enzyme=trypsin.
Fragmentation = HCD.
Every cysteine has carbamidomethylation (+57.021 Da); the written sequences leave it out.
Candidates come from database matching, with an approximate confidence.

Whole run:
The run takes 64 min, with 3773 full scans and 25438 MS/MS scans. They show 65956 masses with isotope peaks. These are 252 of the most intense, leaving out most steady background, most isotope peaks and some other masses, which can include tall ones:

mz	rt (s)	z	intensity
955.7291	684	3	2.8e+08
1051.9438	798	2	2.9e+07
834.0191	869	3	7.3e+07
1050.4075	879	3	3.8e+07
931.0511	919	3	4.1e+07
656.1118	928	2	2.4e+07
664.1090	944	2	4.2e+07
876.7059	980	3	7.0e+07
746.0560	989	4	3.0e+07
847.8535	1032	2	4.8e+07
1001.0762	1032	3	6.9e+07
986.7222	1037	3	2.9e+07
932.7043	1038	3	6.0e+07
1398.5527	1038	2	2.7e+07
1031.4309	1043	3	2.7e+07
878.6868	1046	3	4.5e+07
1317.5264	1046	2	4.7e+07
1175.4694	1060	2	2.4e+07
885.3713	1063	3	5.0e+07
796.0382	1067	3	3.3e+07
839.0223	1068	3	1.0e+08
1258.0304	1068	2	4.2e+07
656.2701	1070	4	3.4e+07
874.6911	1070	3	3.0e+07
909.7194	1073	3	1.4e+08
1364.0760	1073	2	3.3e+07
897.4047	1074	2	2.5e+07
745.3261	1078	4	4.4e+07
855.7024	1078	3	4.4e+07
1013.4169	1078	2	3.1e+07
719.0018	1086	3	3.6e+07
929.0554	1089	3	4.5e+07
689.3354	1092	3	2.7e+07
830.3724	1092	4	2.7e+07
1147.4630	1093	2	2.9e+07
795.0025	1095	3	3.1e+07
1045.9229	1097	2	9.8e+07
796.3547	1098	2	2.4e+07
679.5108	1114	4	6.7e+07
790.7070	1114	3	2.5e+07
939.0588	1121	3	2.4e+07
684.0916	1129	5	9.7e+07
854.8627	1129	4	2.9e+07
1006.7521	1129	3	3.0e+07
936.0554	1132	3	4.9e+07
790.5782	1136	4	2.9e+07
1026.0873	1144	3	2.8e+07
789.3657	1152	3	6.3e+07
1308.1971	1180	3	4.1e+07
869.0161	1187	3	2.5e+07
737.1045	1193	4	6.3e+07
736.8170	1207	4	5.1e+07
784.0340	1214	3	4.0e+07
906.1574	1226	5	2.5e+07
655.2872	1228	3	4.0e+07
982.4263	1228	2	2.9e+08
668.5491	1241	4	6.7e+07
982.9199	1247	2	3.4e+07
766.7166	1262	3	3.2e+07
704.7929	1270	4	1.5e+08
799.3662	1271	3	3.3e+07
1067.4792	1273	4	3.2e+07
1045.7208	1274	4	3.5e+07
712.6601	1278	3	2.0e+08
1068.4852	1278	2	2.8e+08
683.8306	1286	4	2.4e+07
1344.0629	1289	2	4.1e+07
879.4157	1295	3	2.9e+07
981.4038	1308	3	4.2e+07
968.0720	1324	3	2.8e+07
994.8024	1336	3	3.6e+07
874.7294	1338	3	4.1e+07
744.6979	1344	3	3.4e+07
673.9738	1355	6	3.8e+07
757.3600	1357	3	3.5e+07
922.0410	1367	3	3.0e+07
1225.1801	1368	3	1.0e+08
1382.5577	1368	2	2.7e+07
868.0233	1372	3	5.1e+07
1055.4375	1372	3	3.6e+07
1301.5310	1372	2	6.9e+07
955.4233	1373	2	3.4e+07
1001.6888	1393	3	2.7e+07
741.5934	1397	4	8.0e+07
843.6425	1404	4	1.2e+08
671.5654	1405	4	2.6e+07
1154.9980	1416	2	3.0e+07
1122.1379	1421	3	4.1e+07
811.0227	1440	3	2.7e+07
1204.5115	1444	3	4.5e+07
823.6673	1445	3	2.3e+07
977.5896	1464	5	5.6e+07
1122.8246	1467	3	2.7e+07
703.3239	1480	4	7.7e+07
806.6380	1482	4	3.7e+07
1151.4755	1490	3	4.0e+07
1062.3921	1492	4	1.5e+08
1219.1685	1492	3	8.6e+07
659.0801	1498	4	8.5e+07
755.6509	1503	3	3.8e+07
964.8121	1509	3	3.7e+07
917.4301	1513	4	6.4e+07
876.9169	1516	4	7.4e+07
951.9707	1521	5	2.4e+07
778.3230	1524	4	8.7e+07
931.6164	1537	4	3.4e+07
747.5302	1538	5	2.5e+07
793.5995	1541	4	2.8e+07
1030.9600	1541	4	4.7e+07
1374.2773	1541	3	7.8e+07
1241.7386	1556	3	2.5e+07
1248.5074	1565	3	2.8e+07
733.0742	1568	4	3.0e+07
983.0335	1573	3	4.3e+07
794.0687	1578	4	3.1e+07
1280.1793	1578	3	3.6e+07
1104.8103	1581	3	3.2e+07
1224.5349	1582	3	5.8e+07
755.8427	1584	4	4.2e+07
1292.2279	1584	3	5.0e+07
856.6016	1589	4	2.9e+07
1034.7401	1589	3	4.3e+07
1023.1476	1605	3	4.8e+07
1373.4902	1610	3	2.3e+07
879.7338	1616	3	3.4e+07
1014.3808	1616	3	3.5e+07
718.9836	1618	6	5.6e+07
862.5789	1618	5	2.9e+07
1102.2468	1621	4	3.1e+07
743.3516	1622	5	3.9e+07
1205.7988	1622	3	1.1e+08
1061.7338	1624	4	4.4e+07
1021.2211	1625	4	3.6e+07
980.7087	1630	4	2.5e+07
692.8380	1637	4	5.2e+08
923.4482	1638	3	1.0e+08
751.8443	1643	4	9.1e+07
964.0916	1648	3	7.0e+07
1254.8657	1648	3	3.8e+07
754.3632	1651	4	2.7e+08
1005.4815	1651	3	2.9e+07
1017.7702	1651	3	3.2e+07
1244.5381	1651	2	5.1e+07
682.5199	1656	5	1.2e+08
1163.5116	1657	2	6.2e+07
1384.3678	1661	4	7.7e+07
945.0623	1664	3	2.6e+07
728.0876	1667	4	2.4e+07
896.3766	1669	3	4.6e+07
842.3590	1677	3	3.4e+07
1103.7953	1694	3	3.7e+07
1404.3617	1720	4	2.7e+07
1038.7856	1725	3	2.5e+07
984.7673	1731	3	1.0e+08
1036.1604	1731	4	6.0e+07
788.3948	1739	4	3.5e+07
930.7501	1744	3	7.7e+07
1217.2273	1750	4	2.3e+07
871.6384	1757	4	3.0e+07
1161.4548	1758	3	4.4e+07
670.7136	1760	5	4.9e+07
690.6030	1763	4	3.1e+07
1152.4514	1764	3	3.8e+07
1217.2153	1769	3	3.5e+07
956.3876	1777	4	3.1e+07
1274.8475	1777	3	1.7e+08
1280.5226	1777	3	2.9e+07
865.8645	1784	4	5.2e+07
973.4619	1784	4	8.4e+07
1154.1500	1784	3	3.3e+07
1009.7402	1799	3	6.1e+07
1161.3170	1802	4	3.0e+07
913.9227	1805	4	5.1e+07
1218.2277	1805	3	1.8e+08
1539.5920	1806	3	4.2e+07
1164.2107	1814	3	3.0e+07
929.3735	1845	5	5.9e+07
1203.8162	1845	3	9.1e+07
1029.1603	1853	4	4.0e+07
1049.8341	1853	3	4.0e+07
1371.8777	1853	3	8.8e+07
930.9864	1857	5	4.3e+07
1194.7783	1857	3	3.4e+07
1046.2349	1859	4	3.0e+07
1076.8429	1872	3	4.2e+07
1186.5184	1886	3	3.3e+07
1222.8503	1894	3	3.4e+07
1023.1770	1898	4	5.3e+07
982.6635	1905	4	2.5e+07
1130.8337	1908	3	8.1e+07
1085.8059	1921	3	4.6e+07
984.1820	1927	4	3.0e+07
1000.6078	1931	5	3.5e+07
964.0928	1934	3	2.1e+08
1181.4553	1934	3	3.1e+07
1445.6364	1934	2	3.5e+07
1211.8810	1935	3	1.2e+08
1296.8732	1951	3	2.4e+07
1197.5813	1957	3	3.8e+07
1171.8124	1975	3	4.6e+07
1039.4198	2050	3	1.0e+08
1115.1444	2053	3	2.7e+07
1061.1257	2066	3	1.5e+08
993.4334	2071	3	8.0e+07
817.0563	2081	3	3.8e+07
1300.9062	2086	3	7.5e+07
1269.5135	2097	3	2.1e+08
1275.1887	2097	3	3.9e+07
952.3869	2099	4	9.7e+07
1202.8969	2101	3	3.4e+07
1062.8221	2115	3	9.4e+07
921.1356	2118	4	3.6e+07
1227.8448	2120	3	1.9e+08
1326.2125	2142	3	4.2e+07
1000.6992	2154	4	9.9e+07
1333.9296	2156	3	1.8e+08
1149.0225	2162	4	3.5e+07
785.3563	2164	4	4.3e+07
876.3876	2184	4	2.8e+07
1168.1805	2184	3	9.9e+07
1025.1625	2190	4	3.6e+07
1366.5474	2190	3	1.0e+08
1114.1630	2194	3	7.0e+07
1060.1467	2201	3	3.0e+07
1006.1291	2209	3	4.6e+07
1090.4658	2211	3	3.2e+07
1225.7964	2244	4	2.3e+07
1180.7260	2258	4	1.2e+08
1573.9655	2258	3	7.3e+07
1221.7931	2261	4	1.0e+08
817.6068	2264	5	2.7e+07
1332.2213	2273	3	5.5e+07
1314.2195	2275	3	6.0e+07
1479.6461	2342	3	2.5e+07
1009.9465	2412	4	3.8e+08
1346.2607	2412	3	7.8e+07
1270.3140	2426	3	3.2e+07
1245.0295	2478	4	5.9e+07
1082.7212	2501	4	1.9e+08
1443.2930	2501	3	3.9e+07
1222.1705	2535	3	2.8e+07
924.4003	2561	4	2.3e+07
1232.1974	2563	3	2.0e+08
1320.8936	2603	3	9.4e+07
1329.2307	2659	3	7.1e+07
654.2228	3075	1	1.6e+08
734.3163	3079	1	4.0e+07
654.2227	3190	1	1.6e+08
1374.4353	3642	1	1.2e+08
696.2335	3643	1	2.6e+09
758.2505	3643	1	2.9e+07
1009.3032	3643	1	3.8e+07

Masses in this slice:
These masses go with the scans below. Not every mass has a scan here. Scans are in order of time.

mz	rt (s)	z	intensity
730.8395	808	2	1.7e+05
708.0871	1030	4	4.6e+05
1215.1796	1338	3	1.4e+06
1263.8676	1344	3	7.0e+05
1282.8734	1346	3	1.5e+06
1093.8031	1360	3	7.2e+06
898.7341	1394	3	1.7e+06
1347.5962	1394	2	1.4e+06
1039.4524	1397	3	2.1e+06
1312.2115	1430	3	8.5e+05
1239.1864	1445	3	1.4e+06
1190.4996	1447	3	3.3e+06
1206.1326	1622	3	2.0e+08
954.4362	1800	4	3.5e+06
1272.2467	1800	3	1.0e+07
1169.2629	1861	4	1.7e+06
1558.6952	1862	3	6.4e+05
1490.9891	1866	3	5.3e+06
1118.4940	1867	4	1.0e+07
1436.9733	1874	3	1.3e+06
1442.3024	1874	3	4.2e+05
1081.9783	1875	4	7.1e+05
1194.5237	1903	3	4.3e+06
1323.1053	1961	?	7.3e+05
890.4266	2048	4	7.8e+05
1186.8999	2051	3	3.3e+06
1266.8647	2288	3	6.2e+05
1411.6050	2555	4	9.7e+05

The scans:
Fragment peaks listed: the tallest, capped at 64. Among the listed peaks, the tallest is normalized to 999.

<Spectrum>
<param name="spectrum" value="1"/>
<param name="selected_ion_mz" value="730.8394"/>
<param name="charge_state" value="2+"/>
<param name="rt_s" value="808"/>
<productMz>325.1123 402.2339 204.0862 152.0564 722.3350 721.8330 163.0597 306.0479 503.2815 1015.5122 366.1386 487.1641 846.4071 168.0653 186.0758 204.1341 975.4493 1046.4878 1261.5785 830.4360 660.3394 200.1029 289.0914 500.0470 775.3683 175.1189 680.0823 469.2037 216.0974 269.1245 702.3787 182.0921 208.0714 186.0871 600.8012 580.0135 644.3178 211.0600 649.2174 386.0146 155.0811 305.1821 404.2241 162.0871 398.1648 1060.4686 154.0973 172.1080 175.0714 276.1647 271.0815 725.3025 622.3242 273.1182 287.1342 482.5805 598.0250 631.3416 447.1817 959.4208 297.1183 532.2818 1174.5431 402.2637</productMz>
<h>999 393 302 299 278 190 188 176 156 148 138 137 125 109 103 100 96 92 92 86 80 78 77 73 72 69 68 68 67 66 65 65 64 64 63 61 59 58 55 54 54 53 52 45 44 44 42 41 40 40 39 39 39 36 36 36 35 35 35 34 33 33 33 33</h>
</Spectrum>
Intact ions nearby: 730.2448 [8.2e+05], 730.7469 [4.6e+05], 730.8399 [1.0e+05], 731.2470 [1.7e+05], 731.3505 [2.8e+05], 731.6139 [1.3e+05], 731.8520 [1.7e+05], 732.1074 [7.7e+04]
Interpretation: QASQAEADQQQTR (99%)
Ion assignments: a2 (172.1080), y1 (175.1189), b2-18 (182.0921), b2 (200.1029), b3-18 (269.1245), y2 (276.1647), b3 (287.1342), b4-17 (398.1648), y3 (404.2241), b5-17 (469.2037), y4 (532.2818), y5 (660.3394), p-18^2+ (721.8330), p-18^2+ M+1 (722.3350), y6 (775.3683), y7 (846.4071), y8 (975.4493), y9 (1046.4878), y10 (1174.5431), y11 (1261.5785)

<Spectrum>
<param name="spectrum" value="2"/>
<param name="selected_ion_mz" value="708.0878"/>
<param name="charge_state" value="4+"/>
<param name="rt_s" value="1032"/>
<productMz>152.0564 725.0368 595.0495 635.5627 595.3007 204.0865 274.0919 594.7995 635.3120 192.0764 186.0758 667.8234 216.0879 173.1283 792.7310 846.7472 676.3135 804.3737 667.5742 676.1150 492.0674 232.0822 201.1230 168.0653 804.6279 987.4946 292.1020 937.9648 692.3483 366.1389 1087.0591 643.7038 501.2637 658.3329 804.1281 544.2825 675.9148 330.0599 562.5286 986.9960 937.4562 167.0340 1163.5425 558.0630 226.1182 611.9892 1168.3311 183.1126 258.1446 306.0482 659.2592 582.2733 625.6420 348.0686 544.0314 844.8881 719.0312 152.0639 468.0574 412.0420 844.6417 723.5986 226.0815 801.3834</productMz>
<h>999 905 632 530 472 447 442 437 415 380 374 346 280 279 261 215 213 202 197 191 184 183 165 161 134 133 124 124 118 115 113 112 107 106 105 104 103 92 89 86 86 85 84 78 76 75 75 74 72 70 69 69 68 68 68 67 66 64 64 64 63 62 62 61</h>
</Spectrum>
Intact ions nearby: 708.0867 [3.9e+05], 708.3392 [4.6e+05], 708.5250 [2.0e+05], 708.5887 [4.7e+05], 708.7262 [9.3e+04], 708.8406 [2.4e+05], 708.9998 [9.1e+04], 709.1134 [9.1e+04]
Interpretation: unknown

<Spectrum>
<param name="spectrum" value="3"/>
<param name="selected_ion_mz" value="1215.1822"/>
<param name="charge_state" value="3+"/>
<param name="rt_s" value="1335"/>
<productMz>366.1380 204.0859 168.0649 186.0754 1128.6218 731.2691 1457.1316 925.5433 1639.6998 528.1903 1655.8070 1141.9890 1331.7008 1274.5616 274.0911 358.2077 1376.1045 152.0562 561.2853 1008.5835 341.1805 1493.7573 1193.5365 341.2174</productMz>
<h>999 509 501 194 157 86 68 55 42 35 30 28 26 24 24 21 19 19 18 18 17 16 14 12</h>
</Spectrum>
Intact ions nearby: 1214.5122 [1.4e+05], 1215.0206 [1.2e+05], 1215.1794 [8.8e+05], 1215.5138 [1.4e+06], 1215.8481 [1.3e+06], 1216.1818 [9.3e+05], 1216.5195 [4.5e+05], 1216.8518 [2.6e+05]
Interpretation: LLNINPN[+2717.9782]K (90%)
Ion assignments: HexNAc-2H2O (168.0649), HexNAc-H2O (186.0754), HexNAc (204.0859), y3-17 (341.1805), b3 (341.2174), y3 (358.2077), HexHexNAc (366.1380), Hex2HexNAc (528.1903), Y0 (925.5433), Y1 (1128.6218), Y2 (1331.7008), Y3 (1493.7573), Y4 (1655.8070)

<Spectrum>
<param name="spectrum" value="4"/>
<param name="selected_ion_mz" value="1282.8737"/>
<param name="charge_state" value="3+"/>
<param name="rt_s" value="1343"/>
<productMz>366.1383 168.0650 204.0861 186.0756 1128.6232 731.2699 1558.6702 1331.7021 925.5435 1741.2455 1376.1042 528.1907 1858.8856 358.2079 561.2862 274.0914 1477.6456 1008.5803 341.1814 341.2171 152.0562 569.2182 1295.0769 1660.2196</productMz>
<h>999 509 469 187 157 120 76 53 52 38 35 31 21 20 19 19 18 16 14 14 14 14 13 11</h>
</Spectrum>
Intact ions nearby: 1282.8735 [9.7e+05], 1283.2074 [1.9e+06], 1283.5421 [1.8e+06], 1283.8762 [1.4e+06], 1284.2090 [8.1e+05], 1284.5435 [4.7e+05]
Interpretation: LLNINPNK with an N-glycan of about 2920 Da, composition not settled, taking the precursor as the M+1 isotope peak (90%)
Ion assignments: HexNAc-2H2O (168.0650), HexNAc-H2O (186.0756), HexNAc (204.0861), NeuAc-H2O (274.0914), y3-17 (341.1814), b3 (341.2171), y3 (358.2079), HexHexNAc (366.1383), Hex2HexNAc (528.1907), Y0 (925.5435), Y1 (1128.6232), Y2 (1331.7021)

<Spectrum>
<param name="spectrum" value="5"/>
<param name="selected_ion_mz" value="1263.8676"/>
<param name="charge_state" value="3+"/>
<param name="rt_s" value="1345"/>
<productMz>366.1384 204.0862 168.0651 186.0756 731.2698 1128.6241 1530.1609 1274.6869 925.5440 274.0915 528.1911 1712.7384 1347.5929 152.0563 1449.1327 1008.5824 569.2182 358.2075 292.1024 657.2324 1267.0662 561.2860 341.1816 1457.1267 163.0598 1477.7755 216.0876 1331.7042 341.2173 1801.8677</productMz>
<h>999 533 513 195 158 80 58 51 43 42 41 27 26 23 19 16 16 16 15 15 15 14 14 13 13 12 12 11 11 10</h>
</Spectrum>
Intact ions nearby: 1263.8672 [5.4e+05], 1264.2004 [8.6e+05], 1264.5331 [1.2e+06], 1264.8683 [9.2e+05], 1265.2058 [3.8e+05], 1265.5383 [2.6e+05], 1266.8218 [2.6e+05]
Interpretation: LLNINPNK plus an N-glycan near 2864 Da; its composition is open (90%)
Ion assignments: HexNAc-2H2O (168.0651), HexNAc-H2O (186.0756), HexNAc (204.0862), y3-17 (341.1816), b3 (341.2173), y3 (358.2075), HexHexNAc (366.1384), Hex2HexNAc (528.1911), Y0 (925.5440), Y1 (1128.6241), Y1+Fuc (1274.6869), Y2 (1331.7042), Y2+Fuc (1477.7755)

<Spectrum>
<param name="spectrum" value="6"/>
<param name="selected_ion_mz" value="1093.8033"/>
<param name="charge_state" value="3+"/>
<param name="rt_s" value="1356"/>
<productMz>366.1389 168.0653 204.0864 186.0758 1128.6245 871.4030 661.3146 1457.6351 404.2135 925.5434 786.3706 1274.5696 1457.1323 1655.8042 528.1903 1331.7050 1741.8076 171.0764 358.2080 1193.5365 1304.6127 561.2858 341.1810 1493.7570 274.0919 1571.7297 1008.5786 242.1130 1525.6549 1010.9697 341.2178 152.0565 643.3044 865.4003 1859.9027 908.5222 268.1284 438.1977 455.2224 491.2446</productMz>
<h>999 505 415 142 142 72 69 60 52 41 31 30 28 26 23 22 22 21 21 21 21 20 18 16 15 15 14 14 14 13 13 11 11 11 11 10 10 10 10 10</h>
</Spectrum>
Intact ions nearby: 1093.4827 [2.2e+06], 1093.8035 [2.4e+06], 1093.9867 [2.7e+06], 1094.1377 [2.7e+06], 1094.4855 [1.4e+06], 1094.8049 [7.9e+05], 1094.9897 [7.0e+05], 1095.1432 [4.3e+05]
Interpretation: LLNINPN[+2352.8460]K selected as M+1 (90%)
Ion assignments: HexNAc-2H2O (168.0653), HexNAc-H2O (186.0758), HexNAc (204.0864), y3-17 (341.1810), b3 (341.2178), y3 (358.2080), HexHexNAc (366.1389), y4-17 (455.2224), Hex2HexNAc (528.1903), Y0 (925.5434), Y1 (1128.6245), Y2 (1331.7050), Y3 (1493.7570), Y4 (1655.8042)

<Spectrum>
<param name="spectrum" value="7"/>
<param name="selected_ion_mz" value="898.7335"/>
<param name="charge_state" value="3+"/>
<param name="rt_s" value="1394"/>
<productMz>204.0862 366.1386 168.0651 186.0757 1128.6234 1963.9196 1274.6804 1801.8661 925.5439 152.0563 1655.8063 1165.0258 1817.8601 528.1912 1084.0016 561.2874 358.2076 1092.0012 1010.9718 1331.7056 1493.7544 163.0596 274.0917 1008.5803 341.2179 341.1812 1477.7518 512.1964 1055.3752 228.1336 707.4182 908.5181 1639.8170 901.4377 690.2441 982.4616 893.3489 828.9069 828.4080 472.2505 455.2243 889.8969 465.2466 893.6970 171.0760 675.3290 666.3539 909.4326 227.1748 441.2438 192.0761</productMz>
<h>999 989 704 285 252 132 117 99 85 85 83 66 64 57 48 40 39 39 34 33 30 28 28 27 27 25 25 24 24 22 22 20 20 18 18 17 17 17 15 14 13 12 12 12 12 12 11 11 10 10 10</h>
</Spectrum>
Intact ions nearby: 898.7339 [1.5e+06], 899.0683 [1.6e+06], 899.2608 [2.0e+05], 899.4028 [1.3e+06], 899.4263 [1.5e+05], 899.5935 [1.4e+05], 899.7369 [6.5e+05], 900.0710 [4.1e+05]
Interpretation: LLNINPN[+1768.6395]K (90%)
Ion assignments: HexNAc-2H2O (168.0651), HexNAc-H2O (186.0757), HexNAc (204.0862), b2 (227.1748), LN internal (228.1336), y3-17 (341.1812), b3 (341.2179), y3 (358.2076), HexHexNAc (366.1386), y4-17 (455.2243), y4 (472.2505), HexHexNAcFuc (512.1964), Hex2HexNAc (528.1912), Y2^2+ (666.3539), Y4^2+ (828.4080), Y4^2+ M+1 (828.9069), Y5^2+ (909.4326), Y0 (925.5439), Y1 (1128.6234), Y1+Fuc (1274.6804), Y2 (1331.7056), Y2+Fuc (1477.7518), Y3 (1493.7544), Y4 (1655.8063), Y5 (1817.8601)

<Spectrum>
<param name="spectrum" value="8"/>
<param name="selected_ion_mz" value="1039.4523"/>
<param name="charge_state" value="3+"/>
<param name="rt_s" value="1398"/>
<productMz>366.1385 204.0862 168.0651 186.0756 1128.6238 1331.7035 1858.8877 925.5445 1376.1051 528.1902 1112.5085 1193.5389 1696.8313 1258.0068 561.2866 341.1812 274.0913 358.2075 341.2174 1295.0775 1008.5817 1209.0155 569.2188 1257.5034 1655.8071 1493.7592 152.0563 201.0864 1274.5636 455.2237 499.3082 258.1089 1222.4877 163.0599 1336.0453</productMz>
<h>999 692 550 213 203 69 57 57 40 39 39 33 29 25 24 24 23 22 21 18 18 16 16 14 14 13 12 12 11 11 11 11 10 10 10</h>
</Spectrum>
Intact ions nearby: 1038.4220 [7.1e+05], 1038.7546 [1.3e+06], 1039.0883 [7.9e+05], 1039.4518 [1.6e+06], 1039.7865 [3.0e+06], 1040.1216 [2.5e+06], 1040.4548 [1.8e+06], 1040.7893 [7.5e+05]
Interpretation: LLNINPN[+2190.7932]K (90%)
Ion assignments: HexNAc-2H2O (168.0651), HexNAc-H2O (186.0756), HexNAc (204.0862), y3-17 (341.1812), b3 (341.2174), y3 (358.2075), HexHexNAc (366.1385), y4-17 (455.2237), Hex2HexNAc (528.1902), Y0 (925.5445), Y1 (1128.6238), Y2 (1331.7035), Y3 (1493.7592), Y4 (1655.8071)

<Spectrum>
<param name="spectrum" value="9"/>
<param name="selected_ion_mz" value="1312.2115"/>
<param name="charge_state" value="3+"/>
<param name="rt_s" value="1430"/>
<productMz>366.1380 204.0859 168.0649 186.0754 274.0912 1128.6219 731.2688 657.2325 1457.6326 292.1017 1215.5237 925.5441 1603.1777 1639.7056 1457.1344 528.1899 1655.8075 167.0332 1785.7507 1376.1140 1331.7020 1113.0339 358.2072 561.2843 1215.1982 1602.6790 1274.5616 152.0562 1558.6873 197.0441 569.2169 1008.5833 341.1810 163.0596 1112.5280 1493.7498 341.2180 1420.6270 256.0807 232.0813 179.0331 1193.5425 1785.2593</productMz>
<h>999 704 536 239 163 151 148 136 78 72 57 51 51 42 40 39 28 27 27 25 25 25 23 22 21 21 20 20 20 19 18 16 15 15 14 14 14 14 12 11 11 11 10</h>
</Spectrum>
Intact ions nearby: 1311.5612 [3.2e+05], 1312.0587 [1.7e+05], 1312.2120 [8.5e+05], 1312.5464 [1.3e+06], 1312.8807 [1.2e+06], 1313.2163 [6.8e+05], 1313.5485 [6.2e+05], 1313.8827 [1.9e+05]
Interpretation: LLNINPNK with an N-glycan of about 3009 Da, composition not settled (90%)
Ion assignments: HexNAc-2H2O (168.0649), HexNAc-H2O (186.0754), HexNAc (204.0859), NeuAc-H2O (274.0912), NeuAc (292.1017), y3-17 (341.1810), b3 (341.2180), y3 (358.2072), HexHexNAc (366.1380), Hex2HexNAc (528.1899), HexHexNAcNeuAc (657.2325), Y0 (925.5441), Y1 (1128.6219), Y2 (1331.7020), Y3 (1493.7498), Y4 (1655.8075)

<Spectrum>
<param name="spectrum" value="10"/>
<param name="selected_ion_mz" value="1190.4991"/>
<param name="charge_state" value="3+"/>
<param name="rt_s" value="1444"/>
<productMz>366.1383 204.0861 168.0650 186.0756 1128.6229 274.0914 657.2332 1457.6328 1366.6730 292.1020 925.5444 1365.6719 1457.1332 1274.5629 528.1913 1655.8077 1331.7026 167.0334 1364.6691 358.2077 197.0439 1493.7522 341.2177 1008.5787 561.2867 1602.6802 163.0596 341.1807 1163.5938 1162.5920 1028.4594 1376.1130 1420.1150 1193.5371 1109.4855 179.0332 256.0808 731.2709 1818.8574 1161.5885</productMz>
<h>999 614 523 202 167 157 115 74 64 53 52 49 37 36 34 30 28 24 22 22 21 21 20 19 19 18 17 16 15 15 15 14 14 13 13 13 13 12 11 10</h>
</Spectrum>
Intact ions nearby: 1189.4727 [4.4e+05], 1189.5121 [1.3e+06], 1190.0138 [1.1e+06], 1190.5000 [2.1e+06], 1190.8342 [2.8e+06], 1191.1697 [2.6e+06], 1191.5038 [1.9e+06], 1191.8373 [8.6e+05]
Interpretation: LLNINPN[+2643.9414]K (90%)
Ion assignments: HexNAc-2H2O (168.0650), HexNAc-H2O (186.0756), HexNAc (204.0861), NeuAc-H2O (274.0914), NeuAc (292.1020), y3-17 (341.1807), b3 (341.2177), y3 (358.2077), HexHexNAc (366.1383), Hex2HexNAc (528.1913), HexHexNAcNeuAc (657.2332), Y0 (925.5444), Y1 (1128.6229), Y2 (1331.7026), Y3 (1493.7522), Y4 (1655.8077)

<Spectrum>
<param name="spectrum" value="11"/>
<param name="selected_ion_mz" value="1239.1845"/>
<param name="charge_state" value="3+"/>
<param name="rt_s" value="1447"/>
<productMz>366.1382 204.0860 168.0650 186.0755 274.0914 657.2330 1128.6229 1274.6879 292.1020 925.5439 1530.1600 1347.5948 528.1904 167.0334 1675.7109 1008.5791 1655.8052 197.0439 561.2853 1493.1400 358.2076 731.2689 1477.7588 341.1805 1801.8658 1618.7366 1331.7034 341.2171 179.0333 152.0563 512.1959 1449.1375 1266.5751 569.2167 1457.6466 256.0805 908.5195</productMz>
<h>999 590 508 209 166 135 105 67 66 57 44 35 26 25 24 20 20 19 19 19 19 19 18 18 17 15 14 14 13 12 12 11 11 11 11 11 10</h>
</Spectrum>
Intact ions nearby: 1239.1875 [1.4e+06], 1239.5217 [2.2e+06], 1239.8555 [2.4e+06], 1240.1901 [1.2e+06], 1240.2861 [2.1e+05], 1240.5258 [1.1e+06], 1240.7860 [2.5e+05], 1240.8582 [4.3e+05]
Interpretation: LLNINPN[+2789.9993]K (90%)
Ion assignments: HexNAc-2H2O (168.0650), HexNAc-H2O (186.0755), HexNAc (204.0860), NeuAc-H2O (274.0914), NeuAc (292.1020), y3-17 (341.1805), b3 (341.2171), y3 (358.2076), HexHexNAc (366.1382), HexHexNAcFuc (512.1959), Hex2HexNAc (528.1904), HexHexNAcNeuAc (657.2330), Y0 (925.5439), Y1 (1128.6229), Y1+Fuc (1274.6879), Y2 (1331.7034), Y2+Fuc (1477.7588), Y4 (1655.8052)

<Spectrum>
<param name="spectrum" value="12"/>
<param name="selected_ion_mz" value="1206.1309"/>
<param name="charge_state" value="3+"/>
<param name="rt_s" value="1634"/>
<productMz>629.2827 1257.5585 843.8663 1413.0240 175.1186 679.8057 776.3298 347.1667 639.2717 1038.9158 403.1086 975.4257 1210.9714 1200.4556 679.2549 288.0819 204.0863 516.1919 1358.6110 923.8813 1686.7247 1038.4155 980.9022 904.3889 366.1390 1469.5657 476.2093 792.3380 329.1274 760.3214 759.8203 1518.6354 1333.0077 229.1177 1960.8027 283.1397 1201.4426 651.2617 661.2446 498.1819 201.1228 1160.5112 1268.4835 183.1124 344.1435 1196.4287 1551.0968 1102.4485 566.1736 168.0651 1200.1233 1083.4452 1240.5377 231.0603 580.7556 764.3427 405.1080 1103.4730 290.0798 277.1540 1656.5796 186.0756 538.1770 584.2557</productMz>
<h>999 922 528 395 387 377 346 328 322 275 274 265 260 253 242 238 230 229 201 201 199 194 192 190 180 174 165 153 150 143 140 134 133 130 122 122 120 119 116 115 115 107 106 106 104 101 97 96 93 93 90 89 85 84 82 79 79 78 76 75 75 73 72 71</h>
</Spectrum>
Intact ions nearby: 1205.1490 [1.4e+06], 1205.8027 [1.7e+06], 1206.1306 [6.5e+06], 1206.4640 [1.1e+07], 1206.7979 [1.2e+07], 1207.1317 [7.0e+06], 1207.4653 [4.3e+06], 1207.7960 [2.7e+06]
Interpretation: LDDGDYLCEDGCQN[+0.9840]NCPACTPGQAQHYEGDR (98%)
Ion assignments: y1 (175.1186), a2 (201.1228), b2 (229.1177), DD internal (231.0603), YL internal (277.1540), PGQ internal (283.1397), DDG internal (288.0819), CE internal (290.0798), CPA internal (329.1274), b3 (344.1435), y3 (347.1667), DDGD internal (403.1086), CED internal (405.1080), y4 (476.2093), b5-18 (498.1819), b5 (516.1919), y10^2+ (580.7556), y11^2+ (629.2827), y5 (639.2717), a6 (651.2617), b6-18 (661.2446), b6 (679.2549), y12^2+ (679.8057), y13^2+ (759.8203), y13^2+ M+1 (760.3214), a7 (764.3427), y6 (776.3298), b7 (792.3380), y15^2+ (843.8663), y7 (904.3889), y16^2+ (923.8813), y8 (975.4257), y17^2+ (980.9022), y18^2+ (1038.4155), y18^2+ M+1 (1038.9158), y19^2+ (1102.4485), y10 (1160.5112), b10 (1196.4287), p-18^3+ (1200.1233), p-17^3+ (1200.4556), y21^2+ (1210.9714), y11-17 (1240.5377), y11 (1257.5585), y22^2+ (1268.4835), y23^2+ (1333.0077), y12 (1358.6110), y24^2+ (1413.0240), y25^2+ (1469.5657), y13 (1518.6354), y26^2+ (1551.0968), b14 (1656.5796), y15 (1686.7247), y17 (1960.8027)

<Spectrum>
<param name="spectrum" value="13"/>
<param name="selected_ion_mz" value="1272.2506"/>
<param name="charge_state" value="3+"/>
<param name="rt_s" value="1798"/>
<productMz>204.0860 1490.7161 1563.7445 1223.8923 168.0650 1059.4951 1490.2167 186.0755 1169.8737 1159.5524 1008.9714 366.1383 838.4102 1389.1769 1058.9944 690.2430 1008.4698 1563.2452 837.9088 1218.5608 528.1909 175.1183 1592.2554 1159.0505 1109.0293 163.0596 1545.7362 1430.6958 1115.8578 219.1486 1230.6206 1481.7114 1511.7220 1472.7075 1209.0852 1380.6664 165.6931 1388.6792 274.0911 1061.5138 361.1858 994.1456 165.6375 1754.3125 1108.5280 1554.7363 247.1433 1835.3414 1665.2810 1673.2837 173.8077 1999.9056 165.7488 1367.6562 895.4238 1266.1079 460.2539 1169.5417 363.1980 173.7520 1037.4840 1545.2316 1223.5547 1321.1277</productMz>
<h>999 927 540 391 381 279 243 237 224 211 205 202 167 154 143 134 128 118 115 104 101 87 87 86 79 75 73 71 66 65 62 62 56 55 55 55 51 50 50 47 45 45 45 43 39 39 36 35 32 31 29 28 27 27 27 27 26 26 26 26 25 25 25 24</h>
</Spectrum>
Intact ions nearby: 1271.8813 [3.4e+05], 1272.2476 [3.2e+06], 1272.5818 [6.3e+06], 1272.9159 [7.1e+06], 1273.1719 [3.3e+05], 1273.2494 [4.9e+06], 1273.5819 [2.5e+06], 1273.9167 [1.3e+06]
Interpretation: FVNVTVTPEDQCRPNNVCTGVLTR with an N-glycan of about 1038 Da, composition not settled (90%)
Ion assignments: HexNAc-2H2O (168.0650), y1 (175.1183), HexNAc-H2O (186.0755), HexNAc (204.0860), a2 (219.1486), b2 (247.1433), b3 (361.1858), HexHexNAc (366.1383), b4 (460.2539), Hex2HexNAc (528.1909), y14^2+ (837.9088), y14^2+ M+1 (838.4102), y15^2+ (895.4238), y17^2+ (1008.4698), y17^2+ M+1 (1008.9714), y18^2+ (1058.9944), y18^2+ M+1 (1059.4951), Y2^3+ (1061.5138), y19^2+ (1108.5280), y19^2+ M+1 (1109.0293), y20^2+ (1159.0505), y20^2+ M+1 (1159.5524), Y4^3+ (1169.5417), Y5^3+ (1223.5547), Y0^2+ (1388.6792), Y0^2+ M+1 (1389.1769), Y1^2+ (1490.2167), Y1+Fuc^2+ (1563.2452)

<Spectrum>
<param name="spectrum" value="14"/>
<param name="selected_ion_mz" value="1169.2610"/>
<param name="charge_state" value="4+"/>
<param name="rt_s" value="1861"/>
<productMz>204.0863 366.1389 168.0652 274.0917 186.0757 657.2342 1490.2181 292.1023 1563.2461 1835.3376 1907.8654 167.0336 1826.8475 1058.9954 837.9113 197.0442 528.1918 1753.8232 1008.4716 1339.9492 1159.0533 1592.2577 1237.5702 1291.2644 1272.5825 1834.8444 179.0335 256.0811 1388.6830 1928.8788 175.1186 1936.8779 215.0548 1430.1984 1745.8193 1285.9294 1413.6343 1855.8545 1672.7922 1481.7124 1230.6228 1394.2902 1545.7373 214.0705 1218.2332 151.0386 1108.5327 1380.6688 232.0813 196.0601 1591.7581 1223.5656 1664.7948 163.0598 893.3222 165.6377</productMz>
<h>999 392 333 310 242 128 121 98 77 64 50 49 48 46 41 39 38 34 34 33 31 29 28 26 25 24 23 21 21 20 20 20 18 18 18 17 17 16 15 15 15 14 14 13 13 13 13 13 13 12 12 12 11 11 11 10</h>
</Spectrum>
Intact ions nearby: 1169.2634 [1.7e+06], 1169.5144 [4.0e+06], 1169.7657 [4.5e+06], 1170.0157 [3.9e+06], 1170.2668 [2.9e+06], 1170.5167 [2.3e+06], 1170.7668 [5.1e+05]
Interpretation: FVNVTVTPEDQCRPNNVCTGVLTR plus an N-glycan of composition HexNAc4Hex4Fuc1NeuAc1 (+1897.682 Da), site not determined (90%)
Ion assignments: HexNAc-2H2O (168.0652), y1 (175.1186), HexNAc-H2O (186.0757), HexNAc (204.0863), NeuAc-H2O (274.0917), NeuAc (292.1023), HexHexNAc (366.1389), Hex2HexNAc (528.1918), HexHexNAcNeuAc (657.2342), y14^2+ (837.9113), y17^2+ (1008.4716), y18^2+ (1058.9954), y19^2+ (1108.5327), y20^2+ (1159.0533), Y5^3+ (1223.5656), Y0^2+ (1388.6830), Y1^2+ (1490.2181), Y1+Fuc^2+ (1563.2461), Y2^2+ (1591.7581), Y2^2+ M+1 (1592.2577), Y2+Fuc^2+ (1664.7948), Y3^2+ (1672.7922), Y4^2+ (1753.8232), Y5^2+ (1834.8444), Y5^2+ M+1 (1835.3376)

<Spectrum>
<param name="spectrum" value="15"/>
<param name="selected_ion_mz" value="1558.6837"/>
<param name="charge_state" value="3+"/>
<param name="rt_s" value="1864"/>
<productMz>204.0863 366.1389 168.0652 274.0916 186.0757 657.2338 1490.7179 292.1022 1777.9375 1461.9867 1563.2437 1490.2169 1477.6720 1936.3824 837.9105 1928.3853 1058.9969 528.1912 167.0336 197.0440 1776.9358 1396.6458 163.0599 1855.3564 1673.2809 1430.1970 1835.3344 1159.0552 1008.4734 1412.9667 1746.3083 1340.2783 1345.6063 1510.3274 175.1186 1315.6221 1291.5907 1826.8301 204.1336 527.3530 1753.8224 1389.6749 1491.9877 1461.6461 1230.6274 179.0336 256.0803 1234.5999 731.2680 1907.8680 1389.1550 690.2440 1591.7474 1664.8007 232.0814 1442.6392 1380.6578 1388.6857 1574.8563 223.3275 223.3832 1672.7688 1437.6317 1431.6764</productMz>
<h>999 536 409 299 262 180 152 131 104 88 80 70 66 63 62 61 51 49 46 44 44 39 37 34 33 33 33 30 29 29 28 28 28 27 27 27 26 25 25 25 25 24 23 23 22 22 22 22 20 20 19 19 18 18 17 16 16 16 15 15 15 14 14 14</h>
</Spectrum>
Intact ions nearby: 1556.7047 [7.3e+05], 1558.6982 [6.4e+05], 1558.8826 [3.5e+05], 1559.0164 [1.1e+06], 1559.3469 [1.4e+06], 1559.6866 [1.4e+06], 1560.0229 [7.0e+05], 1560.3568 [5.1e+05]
Interpretation: FVNVTVTPEDQCRPNNVCTGVLTR and an N-glycan of composition HexNAc4Hex4Fuc1NeuAc1 (+1897.682 Da), position not fixed by the fragments (90%)
Ion assignments: HexNAc-2H2O (168.0652), y1 (175.1186), HexNAc-H2O (186.0757), HexNAc (204.0863), NeuAc-H2O (274.0916), NeuAc (292.1022), HexHexNAc (366.1389), Hex2HexNAc (528.1912), HexHexNAcNeuAc (657.2338), y14^2+ (837.9105), y17^2+ (1008.4734), y18^2+ (1058.9969), y20^2+ (1159.0552), y11 (1230.6274), Y0^2+ (1388.6857), Y1^2+ (1490.2169), Y1^2+ M+1 (1490.7179), Y1+Fuc^2+ (1563.2437), Y2^2+ (1591.7474), Y2+Fuc^2+ (1664.8007), Y4^2+ (1753.8224)

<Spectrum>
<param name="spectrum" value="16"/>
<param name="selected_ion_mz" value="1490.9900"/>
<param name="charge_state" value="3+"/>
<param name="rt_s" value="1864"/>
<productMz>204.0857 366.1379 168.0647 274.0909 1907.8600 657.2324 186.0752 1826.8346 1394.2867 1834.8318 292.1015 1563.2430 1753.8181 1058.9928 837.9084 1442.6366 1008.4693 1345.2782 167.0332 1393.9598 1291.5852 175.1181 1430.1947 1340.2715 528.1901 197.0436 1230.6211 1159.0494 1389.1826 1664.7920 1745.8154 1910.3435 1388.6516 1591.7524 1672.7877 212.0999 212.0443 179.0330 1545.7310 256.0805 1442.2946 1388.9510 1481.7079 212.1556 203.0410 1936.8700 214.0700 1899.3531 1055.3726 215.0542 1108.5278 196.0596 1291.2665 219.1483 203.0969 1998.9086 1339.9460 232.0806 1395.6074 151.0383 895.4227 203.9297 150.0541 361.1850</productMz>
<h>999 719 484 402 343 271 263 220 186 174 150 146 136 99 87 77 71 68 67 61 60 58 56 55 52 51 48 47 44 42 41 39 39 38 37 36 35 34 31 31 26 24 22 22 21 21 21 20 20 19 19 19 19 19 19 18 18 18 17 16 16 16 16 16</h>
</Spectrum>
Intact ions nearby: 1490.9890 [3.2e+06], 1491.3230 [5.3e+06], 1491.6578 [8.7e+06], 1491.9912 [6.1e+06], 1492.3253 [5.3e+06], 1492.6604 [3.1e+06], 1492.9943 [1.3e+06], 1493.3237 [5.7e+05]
Interpretation: FVNVTVTPEDQCRPNNVCTGVLTR and an N-glycan of composition HexNAc3Hex4Fuc1NeuAc1 (+1694.603 Da), position not fixed by the fragments (90%)
Ion assignments: HexNAc-2H2O (168.0647), y1 (175.1181), HexNAc-H2O (186.0752), HexNAc (204.0857), PN internal (212.0999), a2 (219.1483), NeuAc-H2O (274.0909), NeuAc (292.1015), b3 (361.1850), HexHexNAc (366.1379), Hex2HexNAc (528.1901), HexHexNAcNeuAc (657.2324), y14^2+ (837.9084), y15^2+ (895.4227), y17^2+ (1008.4693), y18^2+ (1058.9928), y19^2+ (1108.5278), y20^2+ (1159.0494), Y1+Fuc^2+ (1563.2430), Y2^2+ (1591.7524), Y2+Fuc^2+ (1664.7920), Y3^2+ (1672.7877), Y4^2+ (1753.8181), Y5^2+ (1834.8318), y17-17 (1998.9086)

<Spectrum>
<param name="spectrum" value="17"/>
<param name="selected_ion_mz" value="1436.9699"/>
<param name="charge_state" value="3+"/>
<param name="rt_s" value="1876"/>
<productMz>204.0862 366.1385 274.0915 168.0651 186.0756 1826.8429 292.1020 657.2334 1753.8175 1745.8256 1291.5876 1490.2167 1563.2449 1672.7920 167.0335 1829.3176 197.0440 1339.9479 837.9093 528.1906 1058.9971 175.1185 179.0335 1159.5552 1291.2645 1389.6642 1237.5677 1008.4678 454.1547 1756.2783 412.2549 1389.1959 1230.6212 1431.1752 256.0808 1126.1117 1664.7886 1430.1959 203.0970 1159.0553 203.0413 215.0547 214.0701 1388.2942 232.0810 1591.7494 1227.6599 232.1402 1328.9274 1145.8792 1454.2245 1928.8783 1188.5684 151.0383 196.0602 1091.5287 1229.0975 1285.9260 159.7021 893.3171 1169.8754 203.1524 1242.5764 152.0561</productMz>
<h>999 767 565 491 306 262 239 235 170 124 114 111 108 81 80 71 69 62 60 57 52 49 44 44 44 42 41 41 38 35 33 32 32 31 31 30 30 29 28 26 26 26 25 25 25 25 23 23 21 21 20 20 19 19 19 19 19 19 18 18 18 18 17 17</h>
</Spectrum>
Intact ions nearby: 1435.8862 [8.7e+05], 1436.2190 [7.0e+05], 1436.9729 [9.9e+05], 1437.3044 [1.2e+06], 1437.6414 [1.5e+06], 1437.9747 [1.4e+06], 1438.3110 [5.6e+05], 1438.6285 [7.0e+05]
Interpretation: FVNVTVTPEDQCRPNNVCTGVLTR plus an N-glycan of composition HexNAc3Hex3Fuc1NeuAc1 (+1532.550 Da), site not determined (90%)
Ion assignments: HexNAc-2H2O (168.0651), y1 (175.1185), HexNAc-H2O (186.0756), HexNAc (204.0862), NeuAc-H2O (274.0915), NeuAc (292.1020), HexHexNAc (366.1385), Hex2HexNAc (528.1906), HexHexNAcNeuAc (657.2334), y14^2+ (837.9093), y17^2+ (1008.4678), y18^2+ (1058.9971), y20^2+ (1159.0553), y20^2+ M+1 (1159.5552), b22-17^2+ (1242.5764), Y1^2+ (1490.2167), Y1+Fuc^2+ (1563.2449), Y2^2+ (1591.7494), Y2+Fuc^2+ (1664.7886), Y3^2+ (1672.7920), Y4^2+ (1753.8175)

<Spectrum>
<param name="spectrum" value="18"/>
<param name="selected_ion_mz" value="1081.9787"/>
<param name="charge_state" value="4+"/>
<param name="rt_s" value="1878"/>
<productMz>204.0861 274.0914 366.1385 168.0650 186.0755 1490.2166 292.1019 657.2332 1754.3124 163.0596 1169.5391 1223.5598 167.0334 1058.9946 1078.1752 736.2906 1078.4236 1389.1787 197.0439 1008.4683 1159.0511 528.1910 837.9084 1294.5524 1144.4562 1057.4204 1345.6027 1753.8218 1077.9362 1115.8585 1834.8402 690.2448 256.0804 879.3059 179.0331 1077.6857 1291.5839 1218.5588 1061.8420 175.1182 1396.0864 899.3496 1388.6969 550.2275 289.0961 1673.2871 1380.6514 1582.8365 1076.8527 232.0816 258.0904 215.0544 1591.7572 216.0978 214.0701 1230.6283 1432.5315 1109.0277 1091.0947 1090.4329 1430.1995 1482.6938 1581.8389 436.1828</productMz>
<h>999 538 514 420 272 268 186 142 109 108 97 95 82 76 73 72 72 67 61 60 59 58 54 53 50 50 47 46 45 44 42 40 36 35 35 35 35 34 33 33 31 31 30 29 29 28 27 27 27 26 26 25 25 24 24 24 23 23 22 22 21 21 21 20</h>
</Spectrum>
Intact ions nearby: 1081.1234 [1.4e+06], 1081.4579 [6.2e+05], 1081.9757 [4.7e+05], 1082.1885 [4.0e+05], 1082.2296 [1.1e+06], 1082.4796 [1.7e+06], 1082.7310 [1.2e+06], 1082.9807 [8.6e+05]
Interpretation: FVNVTVTPEDQCRPNNVCTGVLTR + an N-glycan of composition HexNAc3Hex4NeuAc1 (+1548.545 Da) (site open) (90%)
Ion assignments: HexNAc-2H2O (168.0650), y1 (175.1182), HexNAc-H2O (186.0755), HexNAc (204.0861), NeuAc-H2O (274.0914), QC internal (289.0961), NeuAc (292.1019), HexHexNAc (366.1385), Hex2HexNAc (528.1910), HexHexNAcNeuAc (657.2332), y14^2+ (837.9084), y17^2+ (1008.4683), y18^2+ (1058.9946), y20^2+ (1159.0511), Y4^3+ (1169.5391), Y5^3+ (1223.5598), y11 (1230.6283), Y1^2+ (1490.2166), Y2^2+ (1591.7572), Y5^2+ (1834.8402)

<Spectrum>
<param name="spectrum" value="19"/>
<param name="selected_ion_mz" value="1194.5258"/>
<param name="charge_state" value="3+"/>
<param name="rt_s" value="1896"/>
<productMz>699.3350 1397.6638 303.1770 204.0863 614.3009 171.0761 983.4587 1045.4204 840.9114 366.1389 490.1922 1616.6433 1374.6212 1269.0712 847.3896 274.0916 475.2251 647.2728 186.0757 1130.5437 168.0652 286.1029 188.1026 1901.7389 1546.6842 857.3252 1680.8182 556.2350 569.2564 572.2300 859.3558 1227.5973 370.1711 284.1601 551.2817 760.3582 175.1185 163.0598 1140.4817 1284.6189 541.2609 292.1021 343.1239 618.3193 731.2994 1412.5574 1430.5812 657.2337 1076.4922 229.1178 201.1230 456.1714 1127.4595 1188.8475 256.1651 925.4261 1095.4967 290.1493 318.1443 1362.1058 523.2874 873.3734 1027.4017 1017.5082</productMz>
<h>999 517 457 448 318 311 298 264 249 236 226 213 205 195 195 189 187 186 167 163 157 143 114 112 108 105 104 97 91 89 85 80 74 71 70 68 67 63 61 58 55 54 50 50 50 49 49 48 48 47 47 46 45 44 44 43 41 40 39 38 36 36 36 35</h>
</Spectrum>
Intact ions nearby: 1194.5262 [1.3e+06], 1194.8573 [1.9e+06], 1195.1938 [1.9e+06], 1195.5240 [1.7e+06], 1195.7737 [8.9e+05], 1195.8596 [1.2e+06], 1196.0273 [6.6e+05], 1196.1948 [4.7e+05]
Interpretation: not identified

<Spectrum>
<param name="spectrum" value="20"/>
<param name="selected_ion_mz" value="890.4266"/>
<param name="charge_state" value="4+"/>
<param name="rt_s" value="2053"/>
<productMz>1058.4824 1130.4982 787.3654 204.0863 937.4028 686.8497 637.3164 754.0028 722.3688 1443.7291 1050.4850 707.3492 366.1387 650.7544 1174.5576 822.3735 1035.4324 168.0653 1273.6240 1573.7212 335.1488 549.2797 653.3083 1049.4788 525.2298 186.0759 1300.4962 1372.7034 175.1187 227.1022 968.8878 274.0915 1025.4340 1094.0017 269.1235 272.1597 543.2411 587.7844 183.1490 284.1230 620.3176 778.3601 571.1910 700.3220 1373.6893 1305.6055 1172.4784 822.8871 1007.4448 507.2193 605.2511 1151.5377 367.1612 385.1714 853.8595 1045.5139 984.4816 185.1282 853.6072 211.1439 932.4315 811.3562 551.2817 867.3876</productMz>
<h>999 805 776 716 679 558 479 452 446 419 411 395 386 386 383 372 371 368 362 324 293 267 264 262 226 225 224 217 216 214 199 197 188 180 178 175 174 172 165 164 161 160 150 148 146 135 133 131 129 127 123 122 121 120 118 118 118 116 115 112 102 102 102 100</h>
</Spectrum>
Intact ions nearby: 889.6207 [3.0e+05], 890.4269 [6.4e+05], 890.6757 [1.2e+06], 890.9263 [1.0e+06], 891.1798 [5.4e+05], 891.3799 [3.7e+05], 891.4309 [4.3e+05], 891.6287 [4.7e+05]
Interpretation: LASPSGSTSSGLEVVAPEGTSAPGGGPGTLDDSATICR (99%)
Ion assignments: y1 (175.1187), b2 (185.1282), PE internal (227.1022), PGGG internal (269.1235), b3 (272.1597), PEG internal (284.1230), y2 (335.1488), PEGT internal (385.1714), PEGTSA internal (543.2411), y4 (549.2797), y5 (620.3176), y12^2+ (653.3083), y6 (707.3492), y16-18^2+ (778.3601), y16^2+ (787.3654), y7 (822.3735), y17^2+ (822.8871), b11 (932.4315), y8 (937.4028), b12 (1045.5139), y22-18^2+ (1049.4788), y9 (1050.4850), y22^2+ (1058.4824), y23^2+ (1094.0017), y10 (1151.5377), b13 (1174.5576), b14 (1273.6240), y12 (1305.6055), b15 (1372.7034), b16 (1443.7291), y16 (1573.7212)

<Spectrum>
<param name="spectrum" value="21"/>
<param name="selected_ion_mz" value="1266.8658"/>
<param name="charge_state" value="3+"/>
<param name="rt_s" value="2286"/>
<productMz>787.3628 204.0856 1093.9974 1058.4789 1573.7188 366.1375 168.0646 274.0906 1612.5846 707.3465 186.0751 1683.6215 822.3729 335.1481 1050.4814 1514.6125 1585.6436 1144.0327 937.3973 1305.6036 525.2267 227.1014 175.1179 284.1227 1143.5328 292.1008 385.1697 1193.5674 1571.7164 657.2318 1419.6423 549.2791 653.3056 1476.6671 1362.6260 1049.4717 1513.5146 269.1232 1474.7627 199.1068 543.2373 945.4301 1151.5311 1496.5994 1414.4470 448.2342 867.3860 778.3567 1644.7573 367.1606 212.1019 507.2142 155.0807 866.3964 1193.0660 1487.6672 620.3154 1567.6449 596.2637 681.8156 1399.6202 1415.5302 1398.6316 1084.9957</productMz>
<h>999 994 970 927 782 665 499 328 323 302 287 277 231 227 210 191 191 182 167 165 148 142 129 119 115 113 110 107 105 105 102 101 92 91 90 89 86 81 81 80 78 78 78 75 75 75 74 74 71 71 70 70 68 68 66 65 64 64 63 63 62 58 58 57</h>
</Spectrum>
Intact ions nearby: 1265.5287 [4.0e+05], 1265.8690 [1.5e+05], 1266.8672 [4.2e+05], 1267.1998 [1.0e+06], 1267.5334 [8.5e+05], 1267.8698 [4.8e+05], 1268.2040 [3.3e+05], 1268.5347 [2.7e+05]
Interpretation: LAS[+79.9663]PS[+79.9663]GSTSS[+79.9663]GLEVVAPEGTSAPGGGPGTLDDSATICR (15%) or LAS[+79.9663]PSGSTS[+79.9663]S[+79.9663]GLEVVAPEGTSAPGGGPGTLDDSATICR (15%) or LAS[+79.9663]PS[+79.9663]GSTS[+79.9663]SGLEVVAPEGTSAPGGGPGTLDDSATICR (15%) or LAS[+79.9663]PSGS[+79.9663]TS[+79.9663]SGLEVVAPEGTSAPGGGPGTLDDSATICR (15%) or something unlisted (40%)
The doubt is over which residue is modified.
Ion assignments for the first candidate: PG internal (155.0807), y1 (175.1179), PE-28 internal (199.1068), PGG internal (212.1019), PE internal (227.1014), PGGG internal (269.1232), PEG internal (284.1227), y2 (335.1481), PEGT internal (385.1697), y3 (448.2342), PEGTSA internal (543.2373), y4 (549.2791), y11-17^2+ (596.2637), y5 (620.3154), y12^2+ (653.3056), y13^2+ (681.8156), y6 (707.3465), y16-18^2+ (778.3567), y16^2+ (787.3628), y7 (822.3729), y18^2+ (866.3964), y8 (937.3973), y20^2+ (945.4301), y22-18^2+ (1049.4717), y9 (1050.4814), y22^2+ (1058.4789), y23-18^2+ (1084.9957), y23^2+ (1093.9974), y24^2+ (1143.5328), y24^2+ M+1 (1144.0327), y10 (1151.5311), y25^2+ (1193.0660), y25^2+ M+1 (1193.5674), y12 (1305.6036), y13 (1362.6260), b13 (1414.4470), b14-98 (1415.5302), y14 (1419.6423), y15 (1476.6671), b14 (1513.5146), b15-98 (1514.6125), y16 (1573.7188), b16-98 (1585.6436), b15 (1612.5846), y17 (1644.7573), b16 (1683.6215)

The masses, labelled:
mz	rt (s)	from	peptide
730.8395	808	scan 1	QASQAEADQQQTR
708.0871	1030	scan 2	no label
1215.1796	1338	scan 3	LLNINPN[+2717.9782]K
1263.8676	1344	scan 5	LLNINPNK, glycosylated (about 2864 Da of glycan, composition uncertain)
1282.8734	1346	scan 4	LLNINPNK with an N-glycan of about 2920 Da, composition not settled, taking the precursor as the M+1 isotope peak
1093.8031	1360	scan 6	LLNINPN[+2352.8460]K selected as M+1
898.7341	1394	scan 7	LLNINPN[+1768.6395]K
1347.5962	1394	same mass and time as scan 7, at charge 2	LLNINPN[+1768.6395]K
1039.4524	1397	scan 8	LLNINPN[+2190.7932]K
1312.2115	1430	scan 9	LLNINPNK plus an N-glycan near 3009 Da; its composition is open
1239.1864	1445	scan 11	LLNINPN[+2789.9993]K
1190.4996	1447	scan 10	LLNINPN[+2643.9414]K
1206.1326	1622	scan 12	LDDGDYLCEDGCQN[+0.9840]NCPACTPGQAQHYEGDR
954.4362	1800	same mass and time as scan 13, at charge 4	FVNVTVTPEDQCRPNNVCTGVLTR plus an N-glycan near 1038 Da; its composition is open
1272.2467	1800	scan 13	FVNVTVTPEDQCRPNNVCTGVLTR carrying about 1038 Da of N-glycan of unsettled composition
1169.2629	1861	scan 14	FVNVTVTPEDQCRPNNVCTGVLTR plus an N-glycan of composition HexNAc4Hex4Fuc1NeuAc1 (+1897.682 Da), site not determined
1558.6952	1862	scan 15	FVNVTVTPEDQCRPNNVCTGVLTR with an N-glycan of composition HexNAc4Hex4Fuc1NeuAc1 (+1897.682 Da) (unlocalised)
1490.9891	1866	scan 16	FVNVTVTPEDQCRPNNVCTGVLTR plus an N-glycan of composition HexNAc3Hex4Fuc1NeuAc1 (+1694.603 Da), site not determined
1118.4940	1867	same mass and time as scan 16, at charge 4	FVNVTVTPEDQCRPNNVCTGVLTR and an N-glycan of composition HexNAc3Hex4Fuc1NeuAc1 (+1694.603 Da), position not fixed by the fragments
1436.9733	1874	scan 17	FVNVTVTPEDQCRPNNVCTGVLTR + an N-glycan of composition HexNAc3Hex3Fuc1NeuAc1 (+1532.550 Da) (site open)
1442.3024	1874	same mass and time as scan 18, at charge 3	FVNVTVTPEDQCRPNNVCTGVLTR + an N-glycan of composition HexNAc3Hex4NeuAc1 (+1548.545 Da) (site open)
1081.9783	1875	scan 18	FVNVTVTPEDQCRPNNVCTGVLTR with an N-glycan of composition HexNAc3Hex4NeuAc1 (+1548.545 Da) (unlocalised)
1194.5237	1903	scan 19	no label
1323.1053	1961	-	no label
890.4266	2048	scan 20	LASPSGSTSSGLEVVAPEGTSAPGGGPGTLDDSATICR
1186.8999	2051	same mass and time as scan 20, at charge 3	LASPSGSTSSGLEVVAPEGTSAPGGGPGTLDDSATICR
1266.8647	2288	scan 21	LAS[+79.9663]PS[+79.9663]GSTSS[+79.9663]GLEVVAPEGTSAPGGGPGTLDDSATICR (only a guess)
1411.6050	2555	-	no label